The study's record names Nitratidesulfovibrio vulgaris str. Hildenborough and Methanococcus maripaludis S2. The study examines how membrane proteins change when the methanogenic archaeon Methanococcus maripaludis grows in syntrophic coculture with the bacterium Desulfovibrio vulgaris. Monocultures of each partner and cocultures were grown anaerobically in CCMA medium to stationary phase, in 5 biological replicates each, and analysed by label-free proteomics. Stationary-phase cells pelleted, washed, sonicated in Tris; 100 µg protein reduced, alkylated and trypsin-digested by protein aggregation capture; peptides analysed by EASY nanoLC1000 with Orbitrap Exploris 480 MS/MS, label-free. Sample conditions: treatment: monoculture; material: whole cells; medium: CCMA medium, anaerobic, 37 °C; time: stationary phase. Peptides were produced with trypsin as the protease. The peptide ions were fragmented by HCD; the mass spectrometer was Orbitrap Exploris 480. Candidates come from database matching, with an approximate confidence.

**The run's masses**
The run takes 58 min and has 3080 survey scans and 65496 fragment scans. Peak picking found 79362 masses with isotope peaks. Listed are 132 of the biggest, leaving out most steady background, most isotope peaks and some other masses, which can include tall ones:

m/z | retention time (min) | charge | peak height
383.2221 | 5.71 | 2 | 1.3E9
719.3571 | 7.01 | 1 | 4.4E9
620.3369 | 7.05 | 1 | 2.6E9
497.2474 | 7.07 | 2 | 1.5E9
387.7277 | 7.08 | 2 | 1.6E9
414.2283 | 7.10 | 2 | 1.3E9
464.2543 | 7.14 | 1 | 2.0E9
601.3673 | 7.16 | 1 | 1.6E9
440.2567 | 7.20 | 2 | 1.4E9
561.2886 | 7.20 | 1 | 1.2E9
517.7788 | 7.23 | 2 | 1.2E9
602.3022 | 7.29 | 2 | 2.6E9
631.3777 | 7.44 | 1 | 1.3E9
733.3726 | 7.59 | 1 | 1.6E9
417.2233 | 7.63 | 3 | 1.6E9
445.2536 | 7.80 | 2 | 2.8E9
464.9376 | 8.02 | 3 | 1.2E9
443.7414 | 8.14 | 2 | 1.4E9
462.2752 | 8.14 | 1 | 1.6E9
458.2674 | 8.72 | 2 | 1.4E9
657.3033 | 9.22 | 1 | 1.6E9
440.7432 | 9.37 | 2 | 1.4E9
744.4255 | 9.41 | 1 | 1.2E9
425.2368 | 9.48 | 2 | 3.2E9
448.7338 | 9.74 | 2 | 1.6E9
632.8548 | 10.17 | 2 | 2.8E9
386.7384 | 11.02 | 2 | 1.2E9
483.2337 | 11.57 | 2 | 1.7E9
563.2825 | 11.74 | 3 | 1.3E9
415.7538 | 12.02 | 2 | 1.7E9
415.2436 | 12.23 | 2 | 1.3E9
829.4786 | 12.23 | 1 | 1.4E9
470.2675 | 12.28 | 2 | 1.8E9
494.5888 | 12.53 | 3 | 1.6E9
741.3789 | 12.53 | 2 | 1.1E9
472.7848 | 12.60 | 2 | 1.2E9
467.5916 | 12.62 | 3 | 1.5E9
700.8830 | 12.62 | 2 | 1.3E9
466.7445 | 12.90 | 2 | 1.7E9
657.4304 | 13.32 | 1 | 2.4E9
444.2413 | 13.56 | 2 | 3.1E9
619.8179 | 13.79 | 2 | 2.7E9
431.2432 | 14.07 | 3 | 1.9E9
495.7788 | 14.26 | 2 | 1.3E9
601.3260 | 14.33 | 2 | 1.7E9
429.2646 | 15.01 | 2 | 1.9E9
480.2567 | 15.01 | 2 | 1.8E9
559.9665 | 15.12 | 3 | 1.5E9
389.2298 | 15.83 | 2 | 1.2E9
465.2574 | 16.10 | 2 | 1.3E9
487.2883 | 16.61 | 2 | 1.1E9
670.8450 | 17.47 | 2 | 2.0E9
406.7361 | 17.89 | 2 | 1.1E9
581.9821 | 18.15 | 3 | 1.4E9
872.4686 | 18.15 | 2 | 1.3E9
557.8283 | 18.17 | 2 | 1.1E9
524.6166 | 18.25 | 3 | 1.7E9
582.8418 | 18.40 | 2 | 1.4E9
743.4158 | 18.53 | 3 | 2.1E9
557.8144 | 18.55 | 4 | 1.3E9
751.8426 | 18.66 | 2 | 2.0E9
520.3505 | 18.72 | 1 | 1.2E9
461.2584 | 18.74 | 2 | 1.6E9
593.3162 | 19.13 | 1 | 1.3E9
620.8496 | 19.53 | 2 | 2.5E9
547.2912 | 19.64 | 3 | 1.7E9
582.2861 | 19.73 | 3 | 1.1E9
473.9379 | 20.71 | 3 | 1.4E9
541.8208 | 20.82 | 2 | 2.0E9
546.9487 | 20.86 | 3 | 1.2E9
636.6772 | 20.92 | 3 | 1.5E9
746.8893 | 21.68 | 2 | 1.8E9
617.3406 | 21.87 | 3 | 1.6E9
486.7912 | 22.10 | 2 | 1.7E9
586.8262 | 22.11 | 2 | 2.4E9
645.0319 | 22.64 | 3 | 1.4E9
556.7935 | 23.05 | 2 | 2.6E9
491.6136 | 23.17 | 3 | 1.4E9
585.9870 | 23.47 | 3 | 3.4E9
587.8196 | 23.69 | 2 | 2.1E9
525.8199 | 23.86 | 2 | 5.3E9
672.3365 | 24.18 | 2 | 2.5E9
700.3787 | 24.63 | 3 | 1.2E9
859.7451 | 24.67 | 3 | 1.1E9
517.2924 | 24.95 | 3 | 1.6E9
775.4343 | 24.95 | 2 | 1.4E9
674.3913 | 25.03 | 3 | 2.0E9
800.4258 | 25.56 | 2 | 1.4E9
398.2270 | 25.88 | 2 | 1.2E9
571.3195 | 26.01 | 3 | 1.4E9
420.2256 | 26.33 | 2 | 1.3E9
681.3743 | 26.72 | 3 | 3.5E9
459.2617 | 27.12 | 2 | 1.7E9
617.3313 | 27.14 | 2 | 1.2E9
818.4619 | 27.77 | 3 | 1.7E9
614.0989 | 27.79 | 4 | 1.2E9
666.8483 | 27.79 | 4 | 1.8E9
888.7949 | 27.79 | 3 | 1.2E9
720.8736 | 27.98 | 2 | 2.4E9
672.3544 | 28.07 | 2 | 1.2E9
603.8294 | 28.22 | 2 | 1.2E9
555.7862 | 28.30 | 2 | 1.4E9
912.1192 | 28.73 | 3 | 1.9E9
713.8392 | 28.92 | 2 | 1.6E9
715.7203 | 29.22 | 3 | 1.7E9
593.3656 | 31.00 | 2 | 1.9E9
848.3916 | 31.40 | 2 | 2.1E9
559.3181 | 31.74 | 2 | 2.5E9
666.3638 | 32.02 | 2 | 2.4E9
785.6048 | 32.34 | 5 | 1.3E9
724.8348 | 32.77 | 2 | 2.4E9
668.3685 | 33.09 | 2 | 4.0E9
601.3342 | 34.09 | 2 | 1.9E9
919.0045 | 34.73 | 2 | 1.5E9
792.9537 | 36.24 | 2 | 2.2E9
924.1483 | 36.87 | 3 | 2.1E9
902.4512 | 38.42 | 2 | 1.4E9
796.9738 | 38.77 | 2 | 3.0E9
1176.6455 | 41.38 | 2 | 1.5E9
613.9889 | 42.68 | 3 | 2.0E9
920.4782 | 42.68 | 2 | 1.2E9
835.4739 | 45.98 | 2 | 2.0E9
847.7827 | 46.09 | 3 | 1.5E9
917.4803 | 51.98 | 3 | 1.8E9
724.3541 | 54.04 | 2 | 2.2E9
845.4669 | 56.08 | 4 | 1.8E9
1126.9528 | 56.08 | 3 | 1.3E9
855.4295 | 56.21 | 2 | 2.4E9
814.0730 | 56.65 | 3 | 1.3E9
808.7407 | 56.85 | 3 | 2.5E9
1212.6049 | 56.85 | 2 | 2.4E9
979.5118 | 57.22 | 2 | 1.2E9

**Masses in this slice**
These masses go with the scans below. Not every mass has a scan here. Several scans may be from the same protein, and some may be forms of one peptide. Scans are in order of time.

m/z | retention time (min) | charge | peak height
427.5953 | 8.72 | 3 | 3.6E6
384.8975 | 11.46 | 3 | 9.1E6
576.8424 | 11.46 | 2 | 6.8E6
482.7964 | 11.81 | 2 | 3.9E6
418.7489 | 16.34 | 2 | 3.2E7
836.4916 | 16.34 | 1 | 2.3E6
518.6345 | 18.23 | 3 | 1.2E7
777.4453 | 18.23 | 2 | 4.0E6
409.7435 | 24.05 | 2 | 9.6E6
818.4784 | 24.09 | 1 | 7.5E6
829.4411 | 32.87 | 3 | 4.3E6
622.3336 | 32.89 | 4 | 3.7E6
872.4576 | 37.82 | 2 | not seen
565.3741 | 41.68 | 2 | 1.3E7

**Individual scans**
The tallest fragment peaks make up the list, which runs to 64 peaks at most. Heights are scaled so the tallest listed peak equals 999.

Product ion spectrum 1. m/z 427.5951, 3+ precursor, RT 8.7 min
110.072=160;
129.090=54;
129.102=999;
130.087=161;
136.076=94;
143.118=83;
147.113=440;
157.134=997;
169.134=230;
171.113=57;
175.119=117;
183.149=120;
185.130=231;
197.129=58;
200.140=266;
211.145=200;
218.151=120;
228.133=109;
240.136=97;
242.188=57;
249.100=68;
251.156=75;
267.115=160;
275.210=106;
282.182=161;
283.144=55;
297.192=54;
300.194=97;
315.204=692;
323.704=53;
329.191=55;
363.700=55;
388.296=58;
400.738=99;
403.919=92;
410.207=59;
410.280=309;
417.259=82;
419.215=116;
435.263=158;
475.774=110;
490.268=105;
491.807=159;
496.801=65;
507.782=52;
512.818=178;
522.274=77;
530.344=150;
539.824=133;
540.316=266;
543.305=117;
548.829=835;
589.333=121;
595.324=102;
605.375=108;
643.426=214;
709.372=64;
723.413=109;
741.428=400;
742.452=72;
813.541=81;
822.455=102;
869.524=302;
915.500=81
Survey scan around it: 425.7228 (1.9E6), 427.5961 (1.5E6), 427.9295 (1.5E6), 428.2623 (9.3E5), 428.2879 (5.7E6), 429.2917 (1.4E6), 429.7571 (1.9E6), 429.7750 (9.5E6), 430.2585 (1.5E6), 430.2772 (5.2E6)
Assignments: 147.113 -> y1, 275.210 -> y2, 388.296 -> y3, 741.428 -> y6, 869.524 -> y7, 435.263 -> y7²⁺, 491.807 -> y8²⁺, 548.829 -> y9²⁺, 605.375 -> y10²⁺, 403.919 -> y10³⁺, 185.130 -> b2, 129.102 -> y1-H2O, 130.087 -> y1-NH3, 723.413 -> y6-H2O, 539.824 -> y9-H2O²⁺, 540.316 -> y9-NH3²⁺, 157.134 -> a2, 200.140 -> int IN-CO, 228.133 -> int IN, 242.188 -> int LK, 110.072 -> imm H
Top hit: AINLKSEHLKK (very strong)
Protein: Homoserine dehydrogenase (hom, Q6LWK7)

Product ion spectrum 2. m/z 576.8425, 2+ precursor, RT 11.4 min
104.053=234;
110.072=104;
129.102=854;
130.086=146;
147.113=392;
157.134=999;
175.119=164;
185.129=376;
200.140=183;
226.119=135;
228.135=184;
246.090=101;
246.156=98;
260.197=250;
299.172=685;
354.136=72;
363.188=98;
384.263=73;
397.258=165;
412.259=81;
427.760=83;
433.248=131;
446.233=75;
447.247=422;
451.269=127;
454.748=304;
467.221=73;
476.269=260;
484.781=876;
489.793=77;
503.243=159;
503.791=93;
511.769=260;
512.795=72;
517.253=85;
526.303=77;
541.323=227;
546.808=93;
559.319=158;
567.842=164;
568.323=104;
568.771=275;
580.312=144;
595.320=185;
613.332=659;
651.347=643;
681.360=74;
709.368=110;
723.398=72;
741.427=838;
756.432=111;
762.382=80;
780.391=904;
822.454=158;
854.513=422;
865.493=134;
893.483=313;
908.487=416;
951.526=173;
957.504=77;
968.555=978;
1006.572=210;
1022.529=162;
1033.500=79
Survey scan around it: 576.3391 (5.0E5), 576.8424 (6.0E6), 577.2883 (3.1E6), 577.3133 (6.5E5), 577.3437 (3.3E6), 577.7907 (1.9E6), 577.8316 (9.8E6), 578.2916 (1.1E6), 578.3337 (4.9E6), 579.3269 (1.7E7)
Compared with scan 1, the neutral mass is about 128.09 Da lighter. Shared peaks include scan 1's b2 and y1. Moved by the same mass, divided by the ion's charge: scan 1's y3 to 260.197 (y2 here), y6 to 613.332 (y5 here), y7 to 741.427 (y6 here), y8²⁺ to 427.760 (y7²⁺ here), y9²⁺ to 484.781 (y8²⁺ here).
Assignments: 147.113 -> y1, 260.197 -> y2, 397.258 -> y3, 526.303 -> y4, 613.332 -> y5, 741.427 -> y6, 854.513 -> y7, 427.760 -> y7²⁺, 968.555 -> y8, 484.781 -> y8²⁺, 541.323 -> y9²⁺, 185.129 -> b2, 299.172 -> b3, 412.259 -> b4, 756.432 -> b7, 893.483 -> b8, 447.247 -> b8²⁺, 1006.572 -> b9, 503.791 -> b9²⁺, 129.102 -> y1-H2O, 130.086 -> y1-NH3, 595.320 -> y5-H2O, 951.526 -> y8-NH3, 476.269 -> y8-NH3²⁺, 157.134 -> a2, 384.263 -> a4, 865.493 -> a8, 567.842 -> precursor-H2O²⁺, 568.323 -> precursor-NH3²⁺, 200.140 -> int IN-CO, 228.135 -> int IN, 110.072 -> imm H
Top hit: AINLKSEHLK (very strong)
Protein: Homoserine dehydrogenase (hom, Q6LWK7)
Probable second peptide in the scan: MNKEAEYIR, charge 2, m/z 577.29; its peaks: 175.119 -> y1, 246.090 -> b2, 451.269 -> y3, 580.312 -> y4, 651.347 -> y5, 780.391 -> y6, 908.487 -> y7, 1022.529 -> y8

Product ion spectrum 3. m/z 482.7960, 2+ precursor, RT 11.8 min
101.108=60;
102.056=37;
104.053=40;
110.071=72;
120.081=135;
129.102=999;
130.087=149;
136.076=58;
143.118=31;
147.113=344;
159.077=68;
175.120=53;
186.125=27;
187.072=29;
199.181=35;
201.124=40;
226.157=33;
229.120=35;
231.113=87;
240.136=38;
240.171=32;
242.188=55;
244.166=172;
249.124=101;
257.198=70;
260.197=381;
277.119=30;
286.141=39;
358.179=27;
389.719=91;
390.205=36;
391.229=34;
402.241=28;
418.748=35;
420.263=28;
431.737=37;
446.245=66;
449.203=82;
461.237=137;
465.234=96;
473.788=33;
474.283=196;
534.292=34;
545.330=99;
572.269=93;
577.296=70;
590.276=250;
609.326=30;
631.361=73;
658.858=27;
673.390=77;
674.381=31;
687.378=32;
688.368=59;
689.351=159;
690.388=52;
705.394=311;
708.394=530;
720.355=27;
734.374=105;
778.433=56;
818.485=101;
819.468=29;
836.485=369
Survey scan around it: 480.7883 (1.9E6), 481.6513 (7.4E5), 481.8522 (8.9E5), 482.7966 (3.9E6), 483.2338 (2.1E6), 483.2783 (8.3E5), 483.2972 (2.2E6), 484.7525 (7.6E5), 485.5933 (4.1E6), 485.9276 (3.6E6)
Assignments: 147.113 -> y1, 260.197 -> y2, 545.330 -> y5, 708.394 -> y6, 836.485 -> y7, 418.748 -> y7²⁺, 257.198 -> b2, 420.263 -> b3, 705.394 -> b6, 818.485 -> b7, 129.102 -> y1-H2O, 130.087 -> y1-NH3, 242.188 -> y2-H2O, 690.388 -> y6-H2O, 819.468 -> y7-NH3, 240.171 -> b2-NH3, 687.378 -> b6-H2O, 688.368 -> b6-NH3, 101.108 -> a1, 473.788 -> precursor-H2O²⁺, 474.283 -> precursor-NH3²⁺, 201.124 -> int LD-CO, 229.120 -> int LD, 286.141 -> int GLD, 449.203 -> int YGLD, 136.076 -> imm Y
Top hit: KKYGLDLK (very strong)
Protein: Homoserine dehydrogenase (hom, Q6LWK7)

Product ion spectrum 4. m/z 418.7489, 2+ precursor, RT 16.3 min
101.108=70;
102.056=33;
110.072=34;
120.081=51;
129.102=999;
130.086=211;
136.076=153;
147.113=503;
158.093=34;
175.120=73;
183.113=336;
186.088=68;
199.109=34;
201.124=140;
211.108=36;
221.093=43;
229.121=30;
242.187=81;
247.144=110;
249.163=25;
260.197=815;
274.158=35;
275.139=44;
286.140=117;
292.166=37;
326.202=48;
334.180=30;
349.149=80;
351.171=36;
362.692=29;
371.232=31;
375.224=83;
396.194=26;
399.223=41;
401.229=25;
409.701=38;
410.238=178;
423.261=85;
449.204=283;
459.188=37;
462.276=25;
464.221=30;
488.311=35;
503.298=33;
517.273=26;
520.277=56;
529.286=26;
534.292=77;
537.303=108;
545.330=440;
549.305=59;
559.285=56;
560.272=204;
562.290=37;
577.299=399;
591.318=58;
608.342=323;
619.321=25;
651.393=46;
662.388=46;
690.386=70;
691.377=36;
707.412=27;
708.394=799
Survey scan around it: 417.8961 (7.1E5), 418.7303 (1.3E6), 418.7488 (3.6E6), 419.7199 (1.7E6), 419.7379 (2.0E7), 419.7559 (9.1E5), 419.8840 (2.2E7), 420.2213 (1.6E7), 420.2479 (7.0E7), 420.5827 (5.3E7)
Relative to scan 3, this peptide measures about 128.09 Da lighter. Recurring here: scan 3's y1, y2, y5 and y6. Moved by the same mass: scan 3's b3 to 292.166 (b2 here), b6 to 577.299 (b5 here), b7 to 690.386 (b6 here).
Assignments: 147.113 -> y1, 260.197 -> y2, 375.224 -> y3, 488.311 -> y4, 545.330 -> y5, 708.394 -> y6, 292.166 -> b2, 462.276 -> b4, 577.299 -> b5, 690.386 -> b6, 129.102 -> y1-H2O, 130.086 -> y1-NH3, 242.187 -> y2-H2O, 274.158 -> b2-H2O, 275.139 -> b2-NH3, 559.285 -> b5-H2O, 560.272 -> b5-NH3, 101.108 -> a1, 549.305 -> a5, 662.388 -> a6, 410.238 -> precursor-NH3²⁺, 201.124 -> int LD-CO, 221.093 -> int YG, 229.121 -> int LD, 286.140 -> int GLD, 399.223 -> int GLDL, 449.204 -> int YGLD, 136.076 -> imm Y
Top hit: KYGLDLK (very strong)
Protein: Homoserine dehydrogenase (hom, Q6LWK7)

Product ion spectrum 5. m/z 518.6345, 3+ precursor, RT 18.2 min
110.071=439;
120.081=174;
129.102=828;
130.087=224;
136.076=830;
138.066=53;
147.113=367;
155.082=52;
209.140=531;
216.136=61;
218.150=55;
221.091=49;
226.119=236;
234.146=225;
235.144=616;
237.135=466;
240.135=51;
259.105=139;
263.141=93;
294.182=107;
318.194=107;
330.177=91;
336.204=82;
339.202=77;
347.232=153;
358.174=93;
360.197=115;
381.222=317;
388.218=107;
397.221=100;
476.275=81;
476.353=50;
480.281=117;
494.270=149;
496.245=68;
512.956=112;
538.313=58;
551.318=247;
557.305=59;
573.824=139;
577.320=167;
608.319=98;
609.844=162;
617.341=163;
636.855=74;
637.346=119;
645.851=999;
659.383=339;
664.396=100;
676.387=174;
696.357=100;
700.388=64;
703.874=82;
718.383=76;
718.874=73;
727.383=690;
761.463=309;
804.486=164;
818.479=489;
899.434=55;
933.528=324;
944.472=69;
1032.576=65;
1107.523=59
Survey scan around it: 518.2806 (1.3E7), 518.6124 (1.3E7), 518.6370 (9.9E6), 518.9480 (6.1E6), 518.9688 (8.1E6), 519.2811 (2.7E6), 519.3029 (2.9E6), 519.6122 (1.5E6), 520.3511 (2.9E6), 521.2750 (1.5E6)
Assignments: 147.113 -> y1, 294.182 -> y2, 480.281 -> y4, 551.318 -> y5, 664.396 -> y6, 761.463 -> y7, 818.479 -> y8, 609.844 -> y12²⁺, 659.383 -> y13²⁺, 237.135 -> b2, 336.204 -> b3, 494.270 -> b5, 608.319 -> b6, 397.221 -> b8²⁺, 129.102 -> y1-H2O, 130.087 -> y1-NH3, 318.194 -> b3-H2O, 360.197 -> b7-NH3²⁺, 388.218 -> b8-H2O²⁺, 209.140 -> a2, 512.956 -> precursor-NH3³⁺, 339.202 -> int GPLA, 110.071 -> imm H, 120.081 -> imm F
Top hit: HVVSANKGPLAVSFK (very strong)
Protein: Homoserine dehydrogenase (hom, Q6LWK7)

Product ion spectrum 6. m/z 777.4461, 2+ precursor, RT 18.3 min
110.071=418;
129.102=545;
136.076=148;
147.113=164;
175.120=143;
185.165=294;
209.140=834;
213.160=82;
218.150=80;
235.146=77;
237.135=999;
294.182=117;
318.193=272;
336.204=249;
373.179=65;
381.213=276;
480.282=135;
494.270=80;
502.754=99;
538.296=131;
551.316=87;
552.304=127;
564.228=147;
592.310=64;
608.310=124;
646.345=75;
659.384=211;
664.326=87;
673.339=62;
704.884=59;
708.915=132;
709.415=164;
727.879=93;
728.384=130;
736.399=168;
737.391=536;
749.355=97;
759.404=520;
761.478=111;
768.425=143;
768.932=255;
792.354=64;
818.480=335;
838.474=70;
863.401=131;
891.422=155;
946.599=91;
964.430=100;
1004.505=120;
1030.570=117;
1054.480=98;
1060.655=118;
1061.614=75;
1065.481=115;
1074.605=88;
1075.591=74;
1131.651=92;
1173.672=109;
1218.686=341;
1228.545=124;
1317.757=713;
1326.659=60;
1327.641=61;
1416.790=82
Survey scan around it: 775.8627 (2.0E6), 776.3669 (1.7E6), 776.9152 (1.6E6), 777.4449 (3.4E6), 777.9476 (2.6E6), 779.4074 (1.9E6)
The same neutral mass as scan 5, in a different charge state and at about the same time. Recurring here: scan 5's b5, b6, y1, y2, y4, y5, y8 and y13²⁺.
Assignments: 147.113 -> y1, 294.182 -> y2, 381.213 -> y3, 480.282 -> y4, 551.316 -> y5, 818.480 -> y8, 1131.651 -> y11, 1218.686 -> y12, 1317.757 -> y13, 659.384 -> y13²⁺, 708.915 -> y14²⁺, 237.135 -> b2, 336.204 -> b3, 494.270 -> b5, 608.310 -> b6, 1074.605 -> b11, 1173.672 -> b12, 129.102 -> y1-H2O, 318.193 -> b3-H2O, 209.140 -> a2, 768.932 -> precursor-NH3²⁺, 110.071 -> imm H, 709.415 -> y14²⁺ M+1
Top hit: HVVSANKGPLAVSFK (very strong)
Protein: Homoserine dehydrogenase (hom, Q6LWK7)

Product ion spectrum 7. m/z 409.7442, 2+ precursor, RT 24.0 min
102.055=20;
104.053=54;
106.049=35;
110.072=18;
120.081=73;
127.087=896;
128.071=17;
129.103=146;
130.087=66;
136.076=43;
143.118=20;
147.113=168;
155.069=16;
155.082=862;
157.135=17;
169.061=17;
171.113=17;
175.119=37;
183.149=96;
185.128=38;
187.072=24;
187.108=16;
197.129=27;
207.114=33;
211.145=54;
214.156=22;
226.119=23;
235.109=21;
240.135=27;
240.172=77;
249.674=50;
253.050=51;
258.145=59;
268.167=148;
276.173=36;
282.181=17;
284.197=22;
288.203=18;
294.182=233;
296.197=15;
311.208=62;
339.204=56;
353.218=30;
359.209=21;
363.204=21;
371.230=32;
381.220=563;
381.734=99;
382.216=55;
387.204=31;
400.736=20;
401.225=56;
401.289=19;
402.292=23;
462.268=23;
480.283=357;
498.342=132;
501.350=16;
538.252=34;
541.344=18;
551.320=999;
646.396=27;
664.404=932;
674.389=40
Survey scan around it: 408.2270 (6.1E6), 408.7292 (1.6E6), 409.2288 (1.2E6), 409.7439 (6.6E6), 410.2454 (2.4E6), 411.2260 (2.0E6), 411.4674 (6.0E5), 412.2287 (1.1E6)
Against scan 6, the neutral mass is about 735.40 Da lighter. Shared peaks include that scan's y1, y2, y4 and y5. Shifted by that mass: that scan's b11 to 339.204 (b4 here).
Assignments: 147.113 -> y1, 294.182 -> y2, 480.283 -> y4, 551.320 -> y5, 664.404 -> y6, 155.082 -> b2, 268.167 -> b3, 339.204 -> b4, 129.103 -> y1-H2O, 130.087 -> y1-NH3, 276.173 -> y2-H2O, 363.204 -> y3-H2O, 462.268 -> y4-H2O, 646.396 -> y6-H2O, 127.087 -> a2, 240.172 -> a3, 311.208 -> a4, 400.736 -> precursor-H2O²⁺, 401.225 -> precursor-NH3²⁺, 143.118 -> int AV-CO, 157.135 -> int LA-CO, 171.113 -> int AV, 183.149 -> int PL-CO, 185.128 -> int LA, 187.108 -> int VS, 207.114 -> int SF-CO, 211.145 -> int PL, 235.109 -> int SF, 240.135 -> int AVS-H2O, 258.145 -> int AVS, 282.181 -> int PLA, 284.197 -> int LAV, 371.230 -> int LAVS, 120.081 -> imm F
Top hit: GPLAVSFK (very strong)
Protein: Homoserine dehydrogenase (hom, Q6LWK7)

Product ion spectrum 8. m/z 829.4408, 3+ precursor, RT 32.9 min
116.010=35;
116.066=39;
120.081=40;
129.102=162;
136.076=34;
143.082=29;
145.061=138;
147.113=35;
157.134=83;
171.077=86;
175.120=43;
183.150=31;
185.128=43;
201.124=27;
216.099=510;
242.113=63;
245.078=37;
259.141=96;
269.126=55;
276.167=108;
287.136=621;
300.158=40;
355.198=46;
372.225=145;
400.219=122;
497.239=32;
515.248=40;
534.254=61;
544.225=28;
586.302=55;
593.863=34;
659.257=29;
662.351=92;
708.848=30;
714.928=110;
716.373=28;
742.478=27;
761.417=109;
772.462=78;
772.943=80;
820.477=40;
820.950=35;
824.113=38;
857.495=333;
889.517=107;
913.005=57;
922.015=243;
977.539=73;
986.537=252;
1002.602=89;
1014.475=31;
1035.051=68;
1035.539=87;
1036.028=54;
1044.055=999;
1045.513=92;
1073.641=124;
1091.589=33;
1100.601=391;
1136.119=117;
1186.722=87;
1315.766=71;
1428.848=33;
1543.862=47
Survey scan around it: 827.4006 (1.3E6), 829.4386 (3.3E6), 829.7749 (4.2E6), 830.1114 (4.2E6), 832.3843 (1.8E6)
Assignments: 175.120 -> y1, 276.167 -> y2, 534.254 -> y4, 662.351 -> y5, 761.417 -> y6, 889.517 -> y7, 1002.602 -> y8, 1073.641 -> y9, 1186.722 -> y10, 593.863 -> y10²⁺, 1315.766 -> y11, 1428.848 -> y12, 714.928 -> y12²⁺, 1543.862 -> y13, 857.495 -> y15²⁺, 922.015 -> y16²⁺, 986.537 -> y17²⁺, 1044.055 -> y18²⁺, 1100.601 -> y19²⁺, 1136.119 -> y20²⁺, 145.061 -> b2, 216.099 -> b3, 287.136 -> b4, 400.219 -> b5, 515.248 -> b6, 259.141 -> y2-NH3, 820.477 -> y14-NH3²⁺, 913.005 -> y16-H2O²⁺, 977.539 -> y17-H2O²⁺, 1035.051 -> y18-H2O²⁺, 1035.539 -> y18-NH3²⁺, 1091.589 -> y19-H2O²⁺, 269.126 -> b4-H2O, 497.239 -> b6-H2O, 372.225 -> a5, 143.082 -> int AA, 157.134 -> int AI-CO, 185.128 -> int AI, 245.078 -> int DE, 300.158 -> int AID
Top hit: SGAAIDEEGLDLELALKVKEETR (very strong)
Protein: Homoserine dehydrogenase (hom, Q6LWK7)

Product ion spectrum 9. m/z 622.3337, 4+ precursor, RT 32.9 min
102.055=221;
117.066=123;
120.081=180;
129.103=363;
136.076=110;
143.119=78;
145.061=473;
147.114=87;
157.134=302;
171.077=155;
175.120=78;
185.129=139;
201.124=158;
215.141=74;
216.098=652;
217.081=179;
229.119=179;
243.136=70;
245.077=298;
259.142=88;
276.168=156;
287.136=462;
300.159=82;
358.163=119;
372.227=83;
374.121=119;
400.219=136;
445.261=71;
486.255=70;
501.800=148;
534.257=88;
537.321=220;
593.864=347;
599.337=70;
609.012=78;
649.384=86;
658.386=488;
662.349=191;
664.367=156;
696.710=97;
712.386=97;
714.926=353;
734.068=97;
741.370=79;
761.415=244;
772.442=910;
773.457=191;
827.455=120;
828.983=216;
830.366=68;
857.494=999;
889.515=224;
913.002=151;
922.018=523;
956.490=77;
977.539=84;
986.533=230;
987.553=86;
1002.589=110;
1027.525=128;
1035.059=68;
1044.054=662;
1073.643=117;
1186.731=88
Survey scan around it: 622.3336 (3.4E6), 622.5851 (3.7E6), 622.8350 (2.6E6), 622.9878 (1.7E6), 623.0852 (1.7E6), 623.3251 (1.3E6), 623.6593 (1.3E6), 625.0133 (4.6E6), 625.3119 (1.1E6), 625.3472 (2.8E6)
Same neutral mass as scan 8, in a different charge state and at about the same time. The peaks in common include scan 8's y9, y10, y10²⁺, y12²⁺, y15²⁺, y16²⁺, y17²⁺ and y18²⁺.
Assignments: 175.120 -> y1, 276.168 -> y2, 534.257 -> y4, 662.349 -> y5, 761.415 -> y6, 889.515 -> y7, 445.261 -> y7²⁺, 1002.589 -> y8, 501.800 -> y8²⁺, 1073.643 -> y9, 537.321 -> y9²⁺, 1186.731 -> y10, 593.864 -> y10²⁺, 658.386 -> y11²⁺, 714.926 -> y12²⁺, 772.442 -> y13²⁺, 828.983 -> y14²⁺, 857.494 -> y15²⁺, 922.018 -> y16²⁺, 986.533 -> y17²⁺, 1044.054 -> y18²⁺, 734.068 -> y19³⁺, 145.061 -> b2, 216.098 -> b3, 287.136 -> b4, 400.219 -> b5, 830.366 -> b9, 259.142 -> y2-NH3, 649.384 -> y11-H2O²⁺, 913.002 -> y16-H2O²⁺, 977.539 -> y17-H2O²⁺, 1035.059 -> y18-H2O²⁺, 117.066 -> a2, 372.227 -> a5, 157.134 -> int AI-CO, 185.129 -> int AI, 201.124 -> int ID-CO, 215.141 -> int LE-CO, 217.081 -> int DE-CO, 229.119 -> int ID, 243.136 -> int LE, 245.077 -> int DE, 300.159 -> int AID, 358.163 -> int IDE, 374.121 -> int DEE, 486.255 -> int VKEE, 102.055 -> imm E
Top hit: SGAAIDEEGLDLELALKVKEETR (very strong)
Protein: Homoserine dehydrogenase (hom, Q6LWK7)

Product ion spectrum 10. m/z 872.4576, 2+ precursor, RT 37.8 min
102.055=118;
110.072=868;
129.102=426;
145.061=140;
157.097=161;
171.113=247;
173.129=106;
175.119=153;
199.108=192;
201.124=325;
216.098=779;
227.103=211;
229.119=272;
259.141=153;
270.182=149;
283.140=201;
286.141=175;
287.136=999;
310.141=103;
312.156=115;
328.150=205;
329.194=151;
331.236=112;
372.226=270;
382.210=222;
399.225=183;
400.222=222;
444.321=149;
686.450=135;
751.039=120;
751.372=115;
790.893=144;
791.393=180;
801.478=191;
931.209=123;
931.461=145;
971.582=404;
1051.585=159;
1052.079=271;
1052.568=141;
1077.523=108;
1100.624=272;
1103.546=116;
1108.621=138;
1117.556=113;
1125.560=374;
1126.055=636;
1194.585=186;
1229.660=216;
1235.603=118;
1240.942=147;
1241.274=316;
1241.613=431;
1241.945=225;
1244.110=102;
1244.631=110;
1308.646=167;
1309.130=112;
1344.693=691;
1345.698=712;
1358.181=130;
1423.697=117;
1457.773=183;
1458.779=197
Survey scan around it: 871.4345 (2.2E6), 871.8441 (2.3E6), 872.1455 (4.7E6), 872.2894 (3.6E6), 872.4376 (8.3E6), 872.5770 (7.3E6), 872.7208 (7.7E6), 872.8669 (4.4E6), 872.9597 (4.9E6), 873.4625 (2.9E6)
Relative to scan 8, this peptide measures about 742.40 Da lighter. The peaks in common include scan 8's b2, b3, b4 and b5. Moved by the same mass: scan 8's y9 to 331.236 (y3 here), y10 to 444.321 (y4 here), y12 to 686.450 (y6 here), y13 to 801.478 (y7 here).
Assignments: 331.236 -> y3, 444.321 -> y4, 686.450 -> y6, 801.478 -> y7, 971.582 -> y9, 1100.624 -> y10, 1229.660 -> y11, 1344.693 -> y12, 1457.773 -> y13, 145.061 -> b2, 216.098 -> b3, 287.136 -> b4, 400.222 -> b5, 129.102 -> y1-H2O, 382.210 -> b5-H2O, 259.141 -> a4, 372.226 -> a5, 286.141 -> int GLD, 399.225 -> int GLDL, 102.055 -> imm E, 1345.698 -> y12 M+1, 1458.779 -> y13 M+1
Top hit: SGAAIDEEGLDLELALK (very strong)
Protein: Homoserine dehydrogenase (hom, Q6LWK7)

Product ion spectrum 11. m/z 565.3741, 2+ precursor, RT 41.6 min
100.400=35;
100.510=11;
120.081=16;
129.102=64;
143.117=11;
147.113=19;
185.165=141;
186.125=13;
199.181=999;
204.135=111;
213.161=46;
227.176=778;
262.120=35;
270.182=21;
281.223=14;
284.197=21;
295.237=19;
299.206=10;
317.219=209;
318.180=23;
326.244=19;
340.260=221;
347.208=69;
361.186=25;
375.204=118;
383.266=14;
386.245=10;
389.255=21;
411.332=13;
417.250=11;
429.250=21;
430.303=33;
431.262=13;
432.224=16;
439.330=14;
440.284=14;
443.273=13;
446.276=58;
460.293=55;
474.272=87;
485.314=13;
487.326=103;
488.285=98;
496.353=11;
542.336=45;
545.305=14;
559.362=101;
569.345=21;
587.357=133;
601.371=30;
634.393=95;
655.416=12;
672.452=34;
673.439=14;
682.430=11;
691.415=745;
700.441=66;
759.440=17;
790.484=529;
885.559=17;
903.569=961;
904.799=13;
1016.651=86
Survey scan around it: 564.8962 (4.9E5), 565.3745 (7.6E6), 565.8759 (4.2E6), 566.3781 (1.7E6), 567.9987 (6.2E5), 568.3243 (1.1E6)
Assignments: 147.113 -> y1, 204.135 -> y2, 317.219 -> y3, 430.303 -> y4, 487.326 -> y5, 634.393 -> y6, 691.415 -> y7, 790.484 -> y8, 903.569 -> y9, 1016.651 -> y10, 227.176 -> b2, 340.260 -> b3, 439.330 -> b4, 496.353 -> b5, 700.441 -> b7, 129.102 -> y1-H2O, 186.125 -> y2-H2O, 299.206 -> y3-H2O, 682.430 -> b7-H2O, 199.181 -> a2, 411.332 -> a4, 185.165 -> int LV-CO, 213.161 -> int LV, 262.120 -> int GFG, 270.182 -> int LVG, 284.197 -> int GII, 318.180 -> int FGI, 326.244 -> int ILV, 361.186 -> int VGFG, 375.204 -> int GFGI, 383.266 -> int ILVG, 417.250 -> int LVGF, 120.081 -> imm F
Top hit: IILVGFGIIGK (very strong)
Protein: Homoserine dehydrogenase (hom, Q6LWK7)

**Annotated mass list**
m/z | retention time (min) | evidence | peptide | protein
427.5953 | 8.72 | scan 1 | AINLKSEHLKK | hom
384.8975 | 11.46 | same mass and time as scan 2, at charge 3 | AINLKSEHLK | hom
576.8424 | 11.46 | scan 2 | AINLKSEHLK | hom
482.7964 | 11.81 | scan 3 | KKYGLDLK | hom
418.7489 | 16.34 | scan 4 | KYGLDLK | hom
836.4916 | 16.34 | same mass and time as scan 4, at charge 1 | KYGLDLK | hom
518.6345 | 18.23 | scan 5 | HVVSANKGPLAVSFK | hom
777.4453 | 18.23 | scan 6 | HVVSANKGPLAVSFK | hom
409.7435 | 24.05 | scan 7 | GPLAVSFK | hom
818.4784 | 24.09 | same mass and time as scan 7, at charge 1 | GPLAVSFK | hom
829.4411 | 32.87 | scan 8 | SGAAIDEEGLDLELALKVKEETR | hom
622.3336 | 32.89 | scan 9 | SGAAIDEEGLDLELALKVKEETR | hom
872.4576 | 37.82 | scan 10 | SGAAIDEEGLDLELALK | hom
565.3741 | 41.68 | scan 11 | IILVGFGIIGK | hom

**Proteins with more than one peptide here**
- Scans 1, 2, 3, 4, 5, 6, 7, 8, 9, 10 and 11: 9 peptides of Homoserine dehydrogenase (hom, Q6LWK7). These scans cover residues 3-13, 18-35, 43-65 and 118-132 of its 337 residues.